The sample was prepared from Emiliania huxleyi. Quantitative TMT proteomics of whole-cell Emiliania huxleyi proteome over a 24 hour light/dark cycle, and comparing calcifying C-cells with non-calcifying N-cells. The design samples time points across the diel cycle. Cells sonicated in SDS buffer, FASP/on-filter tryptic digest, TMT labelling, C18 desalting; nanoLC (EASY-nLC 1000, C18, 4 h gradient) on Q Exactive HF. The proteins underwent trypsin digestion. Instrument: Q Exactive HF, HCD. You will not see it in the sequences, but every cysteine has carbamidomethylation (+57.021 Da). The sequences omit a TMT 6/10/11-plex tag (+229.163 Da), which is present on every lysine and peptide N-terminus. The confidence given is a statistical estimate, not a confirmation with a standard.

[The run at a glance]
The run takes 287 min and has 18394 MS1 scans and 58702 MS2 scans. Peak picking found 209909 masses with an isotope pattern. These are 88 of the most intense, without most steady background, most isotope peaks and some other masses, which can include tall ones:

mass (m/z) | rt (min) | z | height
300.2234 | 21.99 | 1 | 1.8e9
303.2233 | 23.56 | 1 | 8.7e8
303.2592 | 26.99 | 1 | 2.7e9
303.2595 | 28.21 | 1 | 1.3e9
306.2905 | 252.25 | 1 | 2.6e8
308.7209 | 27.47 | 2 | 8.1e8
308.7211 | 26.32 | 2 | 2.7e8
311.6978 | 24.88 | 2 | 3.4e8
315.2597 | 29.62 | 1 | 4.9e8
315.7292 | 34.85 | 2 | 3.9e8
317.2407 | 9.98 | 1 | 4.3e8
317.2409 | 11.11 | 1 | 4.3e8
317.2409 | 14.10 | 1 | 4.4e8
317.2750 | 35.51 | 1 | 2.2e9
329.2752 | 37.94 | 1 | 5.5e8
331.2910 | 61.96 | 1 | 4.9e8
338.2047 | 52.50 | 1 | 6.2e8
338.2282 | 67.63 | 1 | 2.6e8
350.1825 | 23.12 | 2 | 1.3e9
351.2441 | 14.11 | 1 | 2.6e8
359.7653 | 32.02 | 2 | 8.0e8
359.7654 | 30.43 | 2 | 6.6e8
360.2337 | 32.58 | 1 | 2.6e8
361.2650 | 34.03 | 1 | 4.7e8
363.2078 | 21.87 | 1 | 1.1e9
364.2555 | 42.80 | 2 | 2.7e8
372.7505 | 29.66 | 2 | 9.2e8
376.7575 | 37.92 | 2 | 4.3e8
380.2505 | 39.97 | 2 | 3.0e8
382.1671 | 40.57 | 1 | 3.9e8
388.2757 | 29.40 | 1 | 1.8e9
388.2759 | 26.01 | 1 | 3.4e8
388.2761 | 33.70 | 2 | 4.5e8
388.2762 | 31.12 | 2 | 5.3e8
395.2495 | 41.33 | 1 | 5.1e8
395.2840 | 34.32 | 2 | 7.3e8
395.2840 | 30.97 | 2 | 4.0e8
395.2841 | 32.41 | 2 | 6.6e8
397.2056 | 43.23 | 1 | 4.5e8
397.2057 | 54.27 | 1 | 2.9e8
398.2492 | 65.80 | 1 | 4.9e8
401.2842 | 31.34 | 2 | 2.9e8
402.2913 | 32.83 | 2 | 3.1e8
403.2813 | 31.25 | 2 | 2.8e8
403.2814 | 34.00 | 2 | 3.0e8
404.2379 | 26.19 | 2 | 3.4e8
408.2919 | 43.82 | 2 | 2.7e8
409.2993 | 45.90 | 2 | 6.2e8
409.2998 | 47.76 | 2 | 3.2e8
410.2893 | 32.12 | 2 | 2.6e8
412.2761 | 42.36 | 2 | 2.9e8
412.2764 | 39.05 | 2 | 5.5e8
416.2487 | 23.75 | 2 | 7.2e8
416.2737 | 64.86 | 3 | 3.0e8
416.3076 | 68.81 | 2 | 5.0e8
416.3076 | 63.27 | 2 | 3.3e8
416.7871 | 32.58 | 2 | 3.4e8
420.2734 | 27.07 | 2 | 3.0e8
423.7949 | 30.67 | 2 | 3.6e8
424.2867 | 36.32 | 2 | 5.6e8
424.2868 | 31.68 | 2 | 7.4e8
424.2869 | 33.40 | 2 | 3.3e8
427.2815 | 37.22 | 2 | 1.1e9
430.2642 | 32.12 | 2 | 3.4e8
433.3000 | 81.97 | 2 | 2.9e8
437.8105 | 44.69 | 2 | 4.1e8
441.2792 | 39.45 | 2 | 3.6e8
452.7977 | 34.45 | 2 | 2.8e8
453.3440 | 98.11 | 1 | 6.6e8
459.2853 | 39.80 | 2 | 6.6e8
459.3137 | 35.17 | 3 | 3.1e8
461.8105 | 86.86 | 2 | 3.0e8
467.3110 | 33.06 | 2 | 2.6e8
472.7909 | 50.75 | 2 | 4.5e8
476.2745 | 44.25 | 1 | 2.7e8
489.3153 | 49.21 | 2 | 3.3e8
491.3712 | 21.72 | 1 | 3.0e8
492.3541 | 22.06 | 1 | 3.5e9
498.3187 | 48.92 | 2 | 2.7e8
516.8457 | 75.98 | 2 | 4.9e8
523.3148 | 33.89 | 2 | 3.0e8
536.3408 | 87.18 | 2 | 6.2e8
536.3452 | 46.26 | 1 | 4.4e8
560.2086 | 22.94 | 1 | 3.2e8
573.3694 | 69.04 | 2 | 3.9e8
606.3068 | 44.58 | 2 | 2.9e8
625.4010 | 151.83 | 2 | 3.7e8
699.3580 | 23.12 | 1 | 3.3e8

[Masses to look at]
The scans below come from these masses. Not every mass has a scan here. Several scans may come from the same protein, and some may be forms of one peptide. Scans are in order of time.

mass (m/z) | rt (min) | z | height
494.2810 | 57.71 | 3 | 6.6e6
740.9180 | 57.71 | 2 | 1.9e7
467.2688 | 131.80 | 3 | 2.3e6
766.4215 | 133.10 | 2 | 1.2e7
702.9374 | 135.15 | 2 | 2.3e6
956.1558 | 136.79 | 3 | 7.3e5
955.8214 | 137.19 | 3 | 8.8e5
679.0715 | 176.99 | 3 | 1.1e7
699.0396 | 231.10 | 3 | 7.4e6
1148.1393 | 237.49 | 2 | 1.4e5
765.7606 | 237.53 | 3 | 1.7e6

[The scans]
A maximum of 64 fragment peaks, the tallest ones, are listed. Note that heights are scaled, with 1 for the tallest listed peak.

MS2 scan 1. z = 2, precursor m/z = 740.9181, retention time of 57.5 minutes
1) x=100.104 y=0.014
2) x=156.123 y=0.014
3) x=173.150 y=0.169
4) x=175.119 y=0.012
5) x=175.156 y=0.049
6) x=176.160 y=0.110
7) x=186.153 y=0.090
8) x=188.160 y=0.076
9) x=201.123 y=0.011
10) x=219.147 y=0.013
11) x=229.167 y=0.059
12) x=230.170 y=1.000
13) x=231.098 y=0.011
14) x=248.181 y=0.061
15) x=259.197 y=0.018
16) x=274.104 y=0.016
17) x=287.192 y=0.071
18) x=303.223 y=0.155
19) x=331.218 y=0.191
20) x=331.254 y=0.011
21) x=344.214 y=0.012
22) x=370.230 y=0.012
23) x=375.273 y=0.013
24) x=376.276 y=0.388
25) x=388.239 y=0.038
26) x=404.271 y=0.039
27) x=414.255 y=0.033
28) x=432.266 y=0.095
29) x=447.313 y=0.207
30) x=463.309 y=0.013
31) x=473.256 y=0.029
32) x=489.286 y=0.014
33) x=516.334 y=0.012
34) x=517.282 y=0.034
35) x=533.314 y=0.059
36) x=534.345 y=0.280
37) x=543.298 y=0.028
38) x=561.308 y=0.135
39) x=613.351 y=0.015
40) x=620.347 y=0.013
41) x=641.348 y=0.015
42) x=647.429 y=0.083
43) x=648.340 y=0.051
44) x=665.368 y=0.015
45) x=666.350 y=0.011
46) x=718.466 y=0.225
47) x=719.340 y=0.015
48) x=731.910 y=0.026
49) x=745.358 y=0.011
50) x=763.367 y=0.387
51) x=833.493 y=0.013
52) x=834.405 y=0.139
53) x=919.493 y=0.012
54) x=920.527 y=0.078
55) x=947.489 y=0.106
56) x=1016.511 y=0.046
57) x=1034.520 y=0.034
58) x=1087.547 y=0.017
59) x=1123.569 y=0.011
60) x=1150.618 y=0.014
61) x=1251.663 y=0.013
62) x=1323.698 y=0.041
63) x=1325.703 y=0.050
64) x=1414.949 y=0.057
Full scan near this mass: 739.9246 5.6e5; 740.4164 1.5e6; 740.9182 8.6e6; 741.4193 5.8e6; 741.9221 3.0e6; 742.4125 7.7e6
Putative IDs:
  TTESDALSAK | 99%
Peak identities: internal-LS (201.123), intact tag (230.170), internal-TE (231.098), internal-SDA (274.104), a(1) (303.223), b(1) (331.218), y(1) (376.276), a(2) (404.271), b(2)-H2O (414.255), b(2) (432.266), y(2) (447.313), y(3)-H2O (516.334), a(3) (533.314), y(3) (534.345), b(3)-H2O (543.298), b(3) (561.308), a(4) (620.347), y(4) (647.429), b(4) (648.340), y(5) (718.466), precursor-H2O²⁺ (731.910), b(5)-H2O (745.358), b(5) (763.367), y(6) (833.493), b(6) (834.405), a(7) (919.493), y(7) (920.527), b(7) (947.489), b(8)-H2O (1016.511), b(8) (1034.520), b(9)-H2O (1087.547), y(9) (1150.618)

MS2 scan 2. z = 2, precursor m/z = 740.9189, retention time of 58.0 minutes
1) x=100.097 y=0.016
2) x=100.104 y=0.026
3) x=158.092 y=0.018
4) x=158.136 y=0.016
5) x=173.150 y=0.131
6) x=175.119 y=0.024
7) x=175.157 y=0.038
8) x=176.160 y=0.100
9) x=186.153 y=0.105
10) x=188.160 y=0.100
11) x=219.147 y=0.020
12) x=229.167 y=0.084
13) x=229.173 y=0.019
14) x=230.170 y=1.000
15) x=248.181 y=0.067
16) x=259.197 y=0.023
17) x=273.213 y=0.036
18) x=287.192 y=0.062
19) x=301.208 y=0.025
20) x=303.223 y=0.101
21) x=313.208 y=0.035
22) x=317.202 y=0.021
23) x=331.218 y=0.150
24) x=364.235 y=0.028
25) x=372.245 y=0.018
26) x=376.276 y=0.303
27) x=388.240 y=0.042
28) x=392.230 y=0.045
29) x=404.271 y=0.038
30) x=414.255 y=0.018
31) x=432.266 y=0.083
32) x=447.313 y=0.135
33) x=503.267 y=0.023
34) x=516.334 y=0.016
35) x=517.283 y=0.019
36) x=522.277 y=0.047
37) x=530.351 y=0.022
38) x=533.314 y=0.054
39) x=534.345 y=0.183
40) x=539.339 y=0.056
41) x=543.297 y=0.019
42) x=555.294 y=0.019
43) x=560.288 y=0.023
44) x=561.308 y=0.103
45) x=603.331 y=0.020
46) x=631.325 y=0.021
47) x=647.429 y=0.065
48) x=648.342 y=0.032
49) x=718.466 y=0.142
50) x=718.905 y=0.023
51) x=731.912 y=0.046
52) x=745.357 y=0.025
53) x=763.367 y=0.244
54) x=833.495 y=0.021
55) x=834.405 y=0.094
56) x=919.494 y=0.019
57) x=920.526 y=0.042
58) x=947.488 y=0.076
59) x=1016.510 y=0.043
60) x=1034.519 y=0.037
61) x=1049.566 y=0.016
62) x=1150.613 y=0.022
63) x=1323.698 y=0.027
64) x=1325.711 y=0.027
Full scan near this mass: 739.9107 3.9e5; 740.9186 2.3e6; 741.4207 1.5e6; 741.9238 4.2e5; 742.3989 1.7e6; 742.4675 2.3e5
Same precursor as scan 1. Recurring here: scan 1's y(1), y(2), y(3), y(4), y(5), y(6), y(7) and y(9).
Putative IDs:
  TTESDALSAK | 99%
Peak identities: intact tag (230.170), a(1) (303.223), b(1) (331.218), y(1) (376.276), a(2) (404.271), b(2)-H2O (414.255), b(2) (432.266), y(2) (447.313), y(3)-H2O (516.334), a(3) (533.314), y(3) (534.345), b(3)-H2O (543.297), b(3) (561.308), y(4) (647.429), b(4) (648.342), y(5) (718.466), precursor-H2O²⁺ (731.912), b(5)-H2O (745.357), b(5) (763.367), y(6) (833.495), b(6) (834.405), a(7) (919.494), y(7) (920.526), b(7) (947.488), b(8)-H2O (1016.510), b(8) (1034.519), y(8) (1049.566), y(9) (1150.613)

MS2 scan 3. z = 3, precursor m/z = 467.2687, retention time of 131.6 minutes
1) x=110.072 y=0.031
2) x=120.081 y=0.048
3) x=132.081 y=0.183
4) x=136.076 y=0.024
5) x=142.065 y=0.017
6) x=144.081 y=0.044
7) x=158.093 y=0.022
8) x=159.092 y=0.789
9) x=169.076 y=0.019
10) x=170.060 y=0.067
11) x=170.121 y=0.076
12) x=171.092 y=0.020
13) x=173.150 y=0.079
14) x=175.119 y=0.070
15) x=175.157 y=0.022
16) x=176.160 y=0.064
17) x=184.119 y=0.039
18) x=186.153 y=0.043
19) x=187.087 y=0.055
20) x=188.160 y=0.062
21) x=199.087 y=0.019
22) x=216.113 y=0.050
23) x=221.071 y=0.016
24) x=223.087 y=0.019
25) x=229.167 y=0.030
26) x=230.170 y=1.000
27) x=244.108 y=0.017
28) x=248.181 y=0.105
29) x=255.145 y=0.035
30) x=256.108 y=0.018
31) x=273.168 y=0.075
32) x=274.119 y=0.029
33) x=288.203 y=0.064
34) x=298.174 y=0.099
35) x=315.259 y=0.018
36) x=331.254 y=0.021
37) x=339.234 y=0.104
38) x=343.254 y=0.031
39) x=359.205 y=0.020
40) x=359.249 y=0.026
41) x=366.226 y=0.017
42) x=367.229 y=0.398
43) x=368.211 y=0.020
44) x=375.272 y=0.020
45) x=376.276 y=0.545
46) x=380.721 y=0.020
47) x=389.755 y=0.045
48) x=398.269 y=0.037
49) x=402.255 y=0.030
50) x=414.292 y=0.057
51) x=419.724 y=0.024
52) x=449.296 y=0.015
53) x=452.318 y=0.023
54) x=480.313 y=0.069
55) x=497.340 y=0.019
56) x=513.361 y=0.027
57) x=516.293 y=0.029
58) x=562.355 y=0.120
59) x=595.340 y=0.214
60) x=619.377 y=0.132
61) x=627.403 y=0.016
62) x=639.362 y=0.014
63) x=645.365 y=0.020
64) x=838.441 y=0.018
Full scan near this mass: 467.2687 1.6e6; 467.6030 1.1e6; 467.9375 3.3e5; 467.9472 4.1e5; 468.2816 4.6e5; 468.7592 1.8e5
Putative IDs:
  HLDWGWK | 99%
Peak identities: imm(H) (110.072), imm(W) (159.092), b(1)²⁺ (184.119), internal-WG-CO (216.113), intact tag (230.170), internal-WG (244.108), y(2)-NH3²⁺ (273.168), b(3)²⁺ (298.174), a(1) (339.234), y(1)-NH3 (359.249), b(1) (367.229), y(1) (376.276), b(5)²⁺ (419.724), a(2) (452.318), b(2) (480.313), y(2) (562.355), b(3) (595.340), y(3) (619.377), b(5) (838.441)

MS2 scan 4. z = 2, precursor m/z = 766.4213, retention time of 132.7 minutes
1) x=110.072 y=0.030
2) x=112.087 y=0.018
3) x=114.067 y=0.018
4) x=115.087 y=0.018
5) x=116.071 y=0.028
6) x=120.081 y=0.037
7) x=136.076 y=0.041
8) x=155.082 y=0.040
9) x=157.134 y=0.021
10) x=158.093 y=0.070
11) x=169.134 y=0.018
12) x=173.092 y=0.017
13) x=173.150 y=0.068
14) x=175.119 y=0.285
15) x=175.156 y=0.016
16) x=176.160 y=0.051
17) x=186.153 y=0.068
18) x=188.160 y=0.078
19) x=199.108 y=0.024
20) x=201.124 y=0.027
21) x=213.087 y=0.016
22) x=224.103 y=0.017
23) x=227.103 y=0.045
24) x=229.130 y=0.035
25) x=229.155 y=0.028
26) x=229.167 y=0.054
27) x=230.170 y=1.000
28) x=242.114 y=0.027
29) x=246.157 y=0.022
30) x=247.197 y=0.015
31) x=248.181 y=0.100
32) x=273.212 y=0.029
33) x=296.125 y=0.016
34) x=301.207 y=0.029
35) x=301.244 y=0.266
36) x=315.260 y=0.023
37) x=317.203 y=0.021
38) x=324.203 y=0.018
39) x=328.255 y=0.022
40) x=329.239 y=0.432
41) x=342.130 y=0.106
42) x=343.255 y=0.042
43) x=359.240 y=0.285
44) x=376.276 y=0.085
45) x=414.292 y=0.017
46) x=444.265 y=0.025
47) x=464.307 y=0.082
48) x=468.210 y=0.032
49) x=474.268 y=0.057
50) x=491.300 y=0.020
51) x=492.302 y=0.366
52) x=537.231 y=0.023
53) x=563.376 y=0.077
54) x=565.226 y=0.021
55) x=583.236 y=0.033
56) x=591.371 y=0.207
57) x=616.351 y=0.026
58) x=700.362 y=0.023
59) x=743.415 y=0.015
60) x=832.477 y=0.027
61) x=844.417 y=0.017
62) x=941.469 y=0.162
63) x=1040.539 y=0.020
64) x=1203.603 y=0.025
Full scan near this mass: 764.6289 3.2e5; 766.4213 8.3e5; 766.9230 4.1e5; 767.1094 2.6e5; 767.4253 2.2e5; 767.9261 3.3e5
Putative IDs:
  VYVPGSPEDLAR | 99%
Peak identities: imm(R-NH3) (112.087), imm(Y) (136.076), internal-PG (155.082), y(1)-NH3 (158.093), y(1) (175.119), internal-PE-CO (199.108), internal-PGS-H2O (224.103), internal-PE (227.103), y(2)-NH3 (229.130), intact tag (230.170), internal-PGS (242.114), y(2) (246.157), a(1) (301.244), b(1) (329.239), internal-PED (342.130), y(3) (359.240), a(2) (464.307), internal-PGSPE (468.210), y(4) (474.268), b(2) (492.302), a(3) (563.376), internal-PGSPED (583.236), b(3) (591.371), y(6) (700.362), b(6) (832.477), y(8) (844.417), y(9) (941.469), y(10) (1040.539), y(11) (1203.603)

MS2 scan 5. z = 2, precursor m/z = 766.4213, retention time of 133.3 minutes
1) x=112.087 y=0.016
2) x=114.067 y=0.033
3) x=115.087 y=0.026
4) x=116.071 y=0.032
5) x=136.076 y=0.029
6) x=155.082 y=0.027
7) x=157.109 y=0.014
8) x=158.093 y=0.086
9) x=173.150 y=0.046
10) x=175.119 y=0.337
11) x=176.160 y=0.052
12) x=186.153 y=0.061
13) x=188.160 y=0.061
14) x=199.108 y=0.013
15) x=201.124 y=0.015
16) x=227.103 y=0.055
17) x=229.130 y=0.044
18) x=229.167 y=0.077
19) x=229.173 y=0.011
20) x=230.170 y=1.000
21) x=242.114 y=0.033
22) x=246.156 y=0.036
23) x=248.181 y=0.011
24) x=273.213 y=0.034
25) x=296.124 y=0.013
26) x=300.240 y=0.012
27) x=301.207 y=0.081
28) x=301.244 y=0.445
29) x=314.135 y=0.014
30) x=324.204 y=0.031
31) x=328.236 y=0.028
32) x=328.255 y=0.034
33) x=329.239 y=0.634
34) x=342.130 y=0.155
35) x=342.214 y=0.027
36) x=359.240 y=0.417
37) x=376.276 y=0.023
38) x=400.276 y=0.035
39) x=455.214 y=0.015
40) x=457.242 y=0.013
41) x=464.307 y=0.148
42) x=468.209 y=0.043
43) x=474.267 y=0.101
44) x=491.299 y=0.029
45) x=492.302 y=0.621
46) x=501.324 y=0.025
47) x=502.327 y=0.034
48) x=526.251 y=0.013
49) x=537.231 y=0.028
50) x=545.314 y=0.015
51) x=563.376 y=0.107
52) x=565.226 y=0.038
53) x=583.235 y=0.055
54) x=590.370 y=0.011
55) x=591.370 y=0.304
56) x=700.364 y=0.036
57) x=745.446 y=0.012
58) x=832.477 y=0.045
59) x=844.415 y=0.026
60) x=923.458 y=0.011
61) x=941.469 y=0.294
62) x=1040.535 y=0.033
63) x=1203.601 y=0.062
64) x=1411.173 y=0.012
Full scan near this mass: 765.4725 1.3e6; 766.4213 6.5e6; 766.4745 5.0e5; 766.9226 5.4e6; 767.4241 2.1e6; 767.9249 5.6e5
The same precursor as scan 4. The peaks in common include that scan's y(2), y(3), y(4), y(6), y(8), y(9), y(10) and y(11).
Putative IDs:
  VYVPGSPEDLAR | 99%
Peak identities: imm(R-NH3) (112.087), imm(Y) (136.076), internal-PG (155.082), y(1)-H2O (157.109), y(1)-NH3 (158.093), y(1) (175.119), internal-PE-CO (199.108), internal-PE (227.103), y(2)-NH3 (229.130), intact tag (230.170), internal-PGS (242.114), y(2) (246.156), internal-SPE-H2O (296.124), a(1) (301.244), internal-SPE (314.135), b(1) (329.239), internal-PED (342.130), y(3)-NH3 (342.214), y(3) (359.240), internal-PEDL (455.214), y(4)-NH3 (457.242), a(2) (464.307), internal-PGSPE (468.209), y(4) (474.267), b(2) (492.302), internal-PEDLA (526.251), a(3) (563.376), internal-PGSPED (583.235), b(3) (591.370), y(6) (700.364), b(5) (745.446), b(6) (832.477), y(8) (844.415), y(9)-H2O (923.458), y(9) (941.469), y(10) (1040.535), y(11) (1203.601)

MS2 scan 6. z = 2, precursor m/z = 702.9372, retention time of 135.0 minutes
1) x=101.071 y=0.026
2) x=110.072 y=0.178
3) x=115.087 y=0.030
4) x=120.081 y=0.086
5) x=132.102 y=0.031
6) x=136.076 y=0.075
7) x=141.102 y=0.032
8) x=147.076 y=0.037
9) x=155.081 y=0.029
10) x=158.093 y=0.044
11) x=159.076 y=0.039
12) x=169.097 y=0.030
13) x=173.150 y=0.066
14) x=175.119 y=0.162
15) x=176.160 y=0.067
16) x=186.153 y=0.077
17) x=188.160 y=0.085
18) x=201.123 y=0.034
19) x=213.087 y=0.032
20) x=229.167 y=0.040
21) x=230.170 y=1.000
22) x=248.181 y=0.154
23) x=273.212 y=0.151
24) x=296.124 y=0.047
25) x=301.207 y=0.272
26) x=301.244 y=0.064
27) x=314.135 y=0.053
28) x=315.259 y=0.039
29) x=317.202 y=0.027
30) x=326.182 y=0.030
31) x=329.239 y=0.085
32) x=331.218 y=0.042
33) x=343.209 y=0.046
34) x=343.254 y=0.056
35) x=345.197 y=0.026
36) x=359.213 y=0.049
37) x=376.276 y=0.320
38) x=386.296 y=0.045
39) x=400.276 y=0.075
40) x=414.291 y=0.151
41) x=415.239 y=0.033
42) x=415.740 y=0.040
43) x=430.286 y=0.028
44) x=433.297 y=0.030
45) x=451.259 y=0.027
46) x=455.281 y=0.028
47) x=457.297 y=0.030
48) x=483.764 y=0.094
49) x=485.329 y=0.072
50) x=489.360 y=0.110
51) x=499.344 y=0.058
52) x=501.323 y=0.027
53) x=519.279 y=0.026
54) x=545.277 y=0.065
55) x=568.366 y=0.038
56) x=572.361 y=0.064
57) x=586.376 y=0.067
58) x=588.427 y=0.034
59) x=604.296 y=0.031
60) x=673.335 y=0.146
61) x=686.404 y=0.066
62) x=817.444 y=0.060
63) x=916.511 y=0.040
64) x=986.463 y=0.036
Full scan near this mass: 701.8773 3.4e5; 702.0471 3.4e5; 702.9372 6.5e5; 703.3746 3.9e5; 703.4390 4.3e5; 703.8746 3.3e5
Putative IDs:
  ALASNMVLK | 99%
Peak identities: intact tag (230.170), a(1) (273.212), b(1) (301.207), y(1) (376.276), a(2) (386.296), b(2) (414.291), b(3) (485.329), y(2) (489.360), b(4) (572.361), y(3) (588.427), b(5) (686.404), b(6) (817.444), b(7) (916.511)

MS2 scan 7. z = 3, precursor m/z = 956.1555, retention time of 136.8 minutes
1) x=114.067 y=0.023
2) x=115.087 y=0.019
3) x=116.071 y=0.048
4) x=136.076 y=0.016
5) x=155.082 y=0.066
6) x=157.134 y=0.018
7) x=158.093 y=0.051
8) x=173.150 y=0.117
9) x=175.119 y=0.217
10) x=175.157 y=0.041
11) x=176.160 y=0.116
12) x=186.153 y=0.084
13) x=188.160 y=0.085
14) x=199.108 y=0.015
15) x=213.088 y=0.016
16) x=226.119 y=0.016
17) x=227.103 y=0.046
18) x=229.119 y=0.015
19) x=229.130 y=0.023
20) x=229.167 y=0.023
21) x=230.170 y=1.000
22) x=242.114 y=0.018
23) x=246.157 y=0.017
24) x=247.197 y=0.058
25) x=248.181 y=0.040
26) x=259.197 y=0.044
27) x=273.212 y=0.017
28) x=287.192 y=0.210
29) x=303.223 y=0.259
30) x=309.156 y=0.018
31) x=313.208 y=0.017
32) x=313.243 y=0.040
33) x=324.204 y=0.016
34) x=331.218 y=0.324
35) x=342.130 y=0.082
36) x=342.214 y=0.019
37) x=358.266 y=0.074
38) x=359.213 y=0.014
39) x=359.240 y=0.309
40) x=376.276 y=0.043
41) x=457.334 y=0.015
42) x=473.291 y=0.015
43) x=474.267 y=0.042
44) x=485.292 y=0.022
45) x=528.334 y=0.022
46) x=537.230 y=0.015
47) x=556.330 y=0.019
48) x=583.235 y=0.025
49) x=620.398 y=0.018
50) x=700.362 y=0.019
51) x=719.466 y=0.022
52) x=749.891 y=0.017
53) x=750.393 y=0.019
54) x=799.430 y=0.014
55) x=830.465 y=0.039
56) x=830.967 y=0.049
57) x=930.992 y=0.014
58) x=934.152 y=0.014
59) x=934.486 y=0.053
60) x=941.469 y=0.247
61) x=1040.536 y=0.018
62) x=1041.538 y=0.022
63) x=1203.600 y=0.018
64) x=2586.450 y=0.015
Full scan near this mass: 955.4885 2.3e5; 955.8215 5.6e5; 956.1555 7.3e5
Putative IDs:
  TPGAM[+15.9949]EEEDKVYVPGSPEDLAR via the M+2 peak | 99%
Peak identities: imm(Y) (136.076), y(1)-NH3 (158.093), y(1) (175.119), internal-PGA (226.119), y(2)-NH3 (229.130), intact tag (230.170), internal-PGS (242.114), y(2) (246.157), a(1) (303.223), b(1) (331.218), internal-PED (342.130), y(3)-NH3 (342.214), y(3) (359.240), y(4) (474.267), b(3) (485.292), a(4) (528.334), b(4) (556.330), internal-PGSPED (583.235), internal-KVY (620.398), y(6) (700.362), internal-KVYV (719.466), y(13)²⁺ (830.465), y(13)²⁺ iso1 (830.967), precursor-CH4SO³⁺ (934.152), precursor-CH4SO³⁺ iso1 (934.486), y(9) (941.469), y(10) (1040.536), y(10) iso1 (1041.538), y(11) (1203.600)

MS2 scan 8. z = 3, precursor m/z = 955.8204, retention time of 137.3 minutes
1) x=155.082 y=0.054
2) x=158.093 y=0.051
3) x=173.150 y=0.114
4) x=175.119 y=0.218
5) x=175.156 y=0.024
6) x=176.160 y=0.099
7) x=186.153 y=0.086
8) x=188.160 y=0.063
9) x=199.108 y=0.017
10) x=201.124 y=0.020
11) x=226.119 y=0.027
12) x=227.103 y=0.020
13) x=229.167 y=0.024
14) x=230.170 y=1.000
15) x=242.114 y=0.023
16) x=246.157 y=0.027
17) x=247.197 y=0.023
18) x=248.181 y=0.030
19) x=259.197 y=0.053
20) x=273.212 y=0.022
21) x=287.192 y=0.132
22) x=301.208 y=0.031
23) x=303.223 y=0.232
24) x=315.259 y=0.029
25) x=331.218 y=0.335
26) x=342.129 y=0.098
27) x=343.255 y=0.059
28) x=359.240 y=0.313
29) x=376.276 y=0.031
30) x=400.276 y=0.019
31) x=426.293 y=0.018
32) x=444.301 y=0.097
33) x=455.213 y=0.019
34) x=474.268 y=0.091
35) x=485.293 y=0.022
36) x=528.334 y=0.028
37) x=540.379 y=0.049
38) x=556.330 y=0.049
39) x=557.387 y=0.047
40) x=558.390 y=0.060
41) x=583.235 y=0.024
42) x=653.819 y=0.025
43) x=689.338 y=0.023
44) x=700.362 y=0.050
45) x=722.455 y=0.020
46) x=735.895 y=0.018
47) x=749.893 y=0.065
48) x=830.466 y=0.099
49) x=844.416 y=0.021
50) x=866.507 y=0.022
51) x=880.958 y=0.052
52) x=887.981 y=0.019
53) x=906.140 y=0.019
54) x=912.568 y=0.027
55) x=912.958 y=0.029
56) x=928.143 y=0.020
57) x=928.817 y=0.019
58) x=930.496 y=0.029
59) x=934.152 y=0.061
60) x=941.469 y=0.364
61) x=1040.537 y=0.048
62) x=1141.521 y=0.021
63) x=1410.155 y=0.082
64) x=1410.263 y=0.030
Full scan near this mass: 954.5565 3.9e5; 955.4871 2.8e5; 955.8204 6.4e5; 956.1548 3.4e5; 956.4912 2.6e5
Putative IDs:
  TPGAM[+15.9949]EEEDKVYVPGSPEDLAR via the M+1 peak | 99%
Peak identities: internal-PG (155.082), y(1)-NH3 (158.093), y(1) (175.119), internal-PE-CO (199.108), internal-PGA (226.119), internal-PE (227.103), intact tag (230.170), internal-PGS (242.114), y(2) (246.157), a(1) (303.223), b(1) (331.218), internal-PED (342.129), y(3) (359.240), a(2) (400.276), internal-PEDL (455.213), y(4) (474.268), b(3) (485.293), a(4) (528.334), b(4) (556.330), internal-PGSPED (583.235), y(6) (700.362), y(13)²⁺ (830.466), y(8) (844.416), y(14)²⁺ (887.981), b(12)²⁺ (912.958), precursor-CH4SO³⁺ (934.152), y(9) (941.469), y(10) (1040.537), b(9)-CH4SO (1141.521)

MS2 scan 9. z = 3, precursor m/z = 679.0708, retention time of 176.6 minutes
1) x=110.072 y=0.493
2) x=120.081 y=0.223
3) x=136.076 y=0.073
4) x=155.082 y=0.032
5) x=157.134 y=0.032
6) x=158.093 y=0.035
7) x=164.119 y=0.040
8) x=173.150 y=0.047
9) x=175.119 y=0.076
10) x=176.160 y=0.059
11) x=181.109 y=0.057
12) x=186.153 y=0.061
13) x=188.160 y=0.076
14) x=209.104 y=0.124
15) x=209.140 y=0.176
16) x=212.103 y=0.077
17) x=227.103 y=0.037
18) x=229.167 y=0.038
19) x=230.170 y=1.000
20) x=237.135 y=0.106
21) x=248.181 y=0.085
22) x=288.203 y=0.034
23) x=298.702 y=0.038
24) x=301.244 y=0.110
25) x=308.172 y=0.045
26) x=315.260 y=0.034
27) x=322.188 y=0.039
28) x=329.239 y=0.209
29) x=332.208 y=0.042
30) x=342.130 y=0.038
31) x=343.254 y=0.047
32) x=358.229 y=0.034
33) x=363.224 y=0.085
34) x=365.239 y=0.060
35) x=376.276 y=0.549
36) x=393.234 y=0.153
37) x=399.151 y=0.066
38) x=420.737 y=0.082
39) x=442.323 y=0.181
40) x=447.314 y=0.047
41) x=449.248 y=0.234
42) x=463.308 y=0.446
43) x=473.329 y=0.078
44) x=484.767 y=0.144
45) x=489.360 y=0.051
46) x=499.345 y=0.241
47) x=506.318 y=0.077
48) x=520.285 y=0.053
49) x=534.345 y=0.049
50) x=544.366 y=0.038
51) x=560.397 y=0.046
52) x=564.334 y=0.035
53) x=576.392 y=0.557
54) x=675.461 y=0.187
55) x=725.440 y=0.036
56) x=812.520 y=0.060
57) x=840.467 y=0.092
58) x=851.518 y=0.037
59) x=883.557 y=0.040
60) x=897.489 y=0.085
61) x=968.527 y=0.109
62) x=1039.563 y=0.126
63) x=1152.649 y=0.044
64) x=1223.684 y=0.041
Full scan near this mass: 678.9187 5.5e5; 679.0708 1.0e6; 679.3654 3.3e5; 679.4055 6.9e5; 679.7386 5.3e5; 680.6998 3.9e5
Putative IDs:
  VLGPEDGAALAHVISK | 99%
Peak identities: imm(H) (110.072), internal-GP (155.082), internal-AH-CO (181.109), internal-AH (209.104), internal-HV-CO (209.140), internal-PE (227.103), intact tag (230.170), internal-HV (237.135), a(1) (301.244), internal-AHV (308.172), internal-LAH (322.188), b(1) (329.239), internal-PED (342.130), y(1) (376.276), internal-GPED (399.151), b(2) (442.323), y(2) (463.308), b(3) (499.345), y(8)²⁺ (534.345), y(3) (576.392), y(4) (675.461), b(5) (725.440), y(5) (812.520), b(6) (840.467), y(6) (883.557), b(7) (897.489), b(8) (968.527), b(9) (1039.563), b(10) (1152.649), b(11) (1223.684)

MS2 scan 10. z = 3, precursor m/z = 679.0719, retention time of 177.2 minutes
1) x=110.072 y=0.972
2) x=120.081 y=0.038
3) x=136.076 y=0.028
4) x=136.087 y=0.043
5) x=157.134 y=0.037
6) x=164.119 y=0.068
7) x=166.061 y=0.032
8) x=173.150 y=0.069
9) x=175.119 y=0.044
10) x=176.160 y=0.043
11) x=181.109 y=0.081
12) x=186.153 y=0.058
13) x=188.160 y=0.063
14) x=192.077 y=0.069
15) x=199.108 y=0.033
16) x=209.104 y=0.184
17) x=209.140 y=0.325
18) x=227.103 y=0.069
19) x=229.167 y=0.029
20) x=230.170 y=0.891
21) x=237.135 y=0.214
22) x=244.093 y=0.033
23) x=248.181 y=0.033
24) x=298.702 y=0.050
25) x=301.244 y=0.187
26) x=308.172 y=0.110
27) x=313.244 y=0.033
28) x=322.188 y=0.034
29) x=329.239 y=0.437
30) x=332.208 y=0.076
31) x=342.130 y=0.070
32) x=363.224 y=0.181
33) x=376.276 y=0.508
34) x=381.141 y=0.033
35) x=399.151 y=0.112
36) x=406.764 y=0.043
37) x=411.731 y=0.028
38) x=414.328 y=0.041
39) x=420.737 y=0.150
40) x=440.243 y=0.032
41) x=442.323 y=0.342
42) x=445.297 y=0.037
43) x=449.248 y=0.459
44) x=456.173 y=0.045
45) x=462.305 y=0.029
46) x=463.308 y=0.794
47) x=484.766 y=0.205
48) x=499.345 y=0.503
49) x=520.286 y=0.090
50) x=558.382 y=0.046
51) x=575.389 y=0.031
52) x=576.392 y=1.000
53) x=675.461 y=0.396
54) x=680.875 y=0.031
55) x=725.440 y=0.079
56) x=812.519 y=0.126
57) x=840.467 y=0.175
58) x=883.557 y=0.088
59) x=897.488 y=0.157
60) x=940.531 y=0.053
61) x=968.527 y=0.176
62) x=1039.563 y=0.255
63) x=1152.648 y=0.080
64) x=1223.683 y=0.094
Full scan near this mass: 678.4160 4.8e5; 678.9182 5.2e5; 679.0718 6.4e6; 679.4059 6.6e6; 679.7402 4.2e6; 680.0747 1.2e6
Same precursor as scan 9. Shared peaks include scan 9's b(10), b(11), y(1), y(2), y(3), y(4), y(5) and y(6).
Putative IDs:
  VLGPEDGAALAHVISK | 99%
Peak identities: imm(H) (110.072), internal-AH-CO (181.109), internal-PE-CO (199.108), internal-AH (209.104), internal-HV-CO (209.140), internal-PE (227.103), intact tag (230.170), internal-HV (237.135), internal-DGA (244.093), a(1) (301.244), internal-AHV (308.172), internal-LAH (322.188), b(1) (329.239), internal-PED (342.130), y(1) (376.276), internal-GPED (399.151), y(5)²⁺ (406.764), a(2) (414.328), b(2) (442.323), y(2)-H2O (445.297), y(2) (463.308), b(3) (499.345), y(3)-H2O (558.382), y(3) (576.392), y(4) (675.461), b(12)²⁺ (680.875), b(5) (725.440), y(5) (812.519), b(6) (840.467), y(6) (883.557), b(7) (897.488), a(8) (940.531), b(8) (968.527), b(9) (1039.563), b(10) (1152.648), b(11) (1223.683)

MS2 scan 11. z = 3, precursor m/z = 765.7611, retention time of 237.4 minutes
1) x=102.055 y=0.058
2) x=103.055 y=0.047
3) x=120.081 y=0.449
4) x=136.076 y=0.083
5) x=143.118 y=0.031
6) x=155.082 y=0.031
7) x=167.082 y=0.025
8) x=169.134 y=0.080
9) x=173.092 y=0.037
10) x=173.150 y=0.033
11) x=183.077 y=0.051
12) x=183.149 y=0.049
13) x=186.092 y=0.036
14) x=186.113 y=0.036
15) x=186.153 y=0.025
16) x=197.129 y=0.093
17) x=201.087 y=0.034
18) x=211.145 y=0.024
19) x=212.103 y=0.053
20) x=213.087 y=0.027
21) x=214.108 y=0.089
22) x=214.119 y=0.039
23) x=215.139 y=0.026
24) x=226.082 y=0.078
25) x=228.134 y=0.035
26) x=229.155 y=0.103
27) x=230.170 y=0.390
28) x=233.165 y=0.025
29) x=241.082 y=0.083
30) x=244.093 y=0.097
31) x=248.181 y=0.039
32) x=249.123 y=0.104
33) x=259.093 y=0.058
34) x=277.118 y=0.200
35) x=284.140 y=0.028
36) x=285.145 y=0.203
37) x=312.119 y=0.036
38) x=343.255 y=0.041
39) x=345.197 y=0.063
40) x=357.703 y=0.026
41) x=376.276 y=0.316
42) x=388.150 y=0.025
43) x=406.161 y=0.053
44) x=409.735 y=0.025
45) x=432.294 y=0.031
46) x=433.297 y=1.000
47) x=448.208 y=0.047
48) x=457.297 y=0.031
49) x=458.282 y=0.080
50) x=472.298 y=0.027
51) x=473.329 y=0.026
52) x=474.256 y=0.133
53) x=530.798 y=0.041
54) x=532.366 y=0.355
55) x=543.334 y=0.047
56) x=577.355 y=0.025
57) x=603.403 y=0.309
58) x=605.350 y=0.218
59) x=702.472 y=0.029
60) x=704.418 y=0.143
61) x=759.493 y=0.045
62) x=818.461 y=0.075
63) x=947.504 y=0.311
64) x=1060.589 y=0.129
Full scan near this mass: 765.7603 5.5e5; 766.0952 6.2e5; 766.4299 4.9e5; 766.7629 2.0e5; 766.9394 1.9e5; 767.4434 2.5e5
Putative IDs:
  DLFVNEIFEEAGVAVGK | 99%
Peak identities: imm(E) (102.055), imm(F) (120.081), internal-EA-CO (173.092), internal-EA-H2O (183.077), internal-EA (201.087), internal-VN (214.119), internal-NE-H2O (226.082), internal-AGV (228.134), intact tag (230.170), internal-EE-H2O (241.082), internal-NE (244.093), internal-FE-CO (249.123), internal-EE (259.093), internal-FE (277.118), b(1) (345.197), y(1) (376.276), internal-FEE-H2O (388.150), internal-FEE (406.161), y(2) (433.297), b(2) (458.282), y(3) (532.366), a(3) (577.355), y(4) (603.403), b(3) (605.350), y(5) (702.472), b(4) (704.418), y(6) (759.493), b(5) (818.461), b(6) (947.504), b(7) (1060.589)

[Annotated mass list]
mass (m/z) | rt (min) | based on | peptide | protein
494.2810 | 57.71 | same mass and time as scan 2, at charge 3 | TTESDALSAK | Uncharacterized protein (A0A7S3SX66)
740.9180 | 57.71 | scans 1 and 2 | TTESDALSAK | Uncharacterized protein (A0A7S3SX66)
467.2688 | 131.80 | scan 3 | HLDWGWK | Uncharacterized protein (A0A7S3SX66)
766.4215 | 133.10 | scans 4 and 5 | VYVPGSPEDLAR | Uncharacterized protein (A0A7S3SX66)
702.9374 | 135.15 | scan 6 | ALASNMVLK | Uncharacterized protein (A0A7S3SX66)
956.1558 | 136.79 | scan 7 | TPGAM[+15.9949]EEEDKVYVPGSPEDLAR via the M+2 peak | Uncharacterized protein (A0A7S3SX66)
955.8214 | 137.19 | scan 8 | TPGAM[+15.9949]EEEDKVYVPGSPEDLAR via the M+1 peak | Uncharacterized protein (A0A7S3SX66)
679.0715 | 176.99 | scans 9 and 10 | VLGPEDGAALAHVISK | Uncharacterized protein (A0A7S3SX66)
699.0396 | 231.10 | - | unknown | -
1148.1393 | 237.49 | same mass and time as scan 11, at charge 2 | DLFVNEIFEEAGVAVGK | Uncharacterized protein (A0A7S3SX66)
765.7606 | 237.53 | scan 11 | DLFVNEIFEEAGVAVGK | Uncharacterized protein (A0A7S3SX66)

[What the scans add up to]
- Scans 1, 2, 3, 4, 5, 6, 7, 8, 9, 10 and 11: 7 peptides of Uncharacterized protein (EHUX00137_LOCUS28371, A0A7S3SX66). These scans cover residues 31-52, 59-91 and 99-124 of its 181 residues.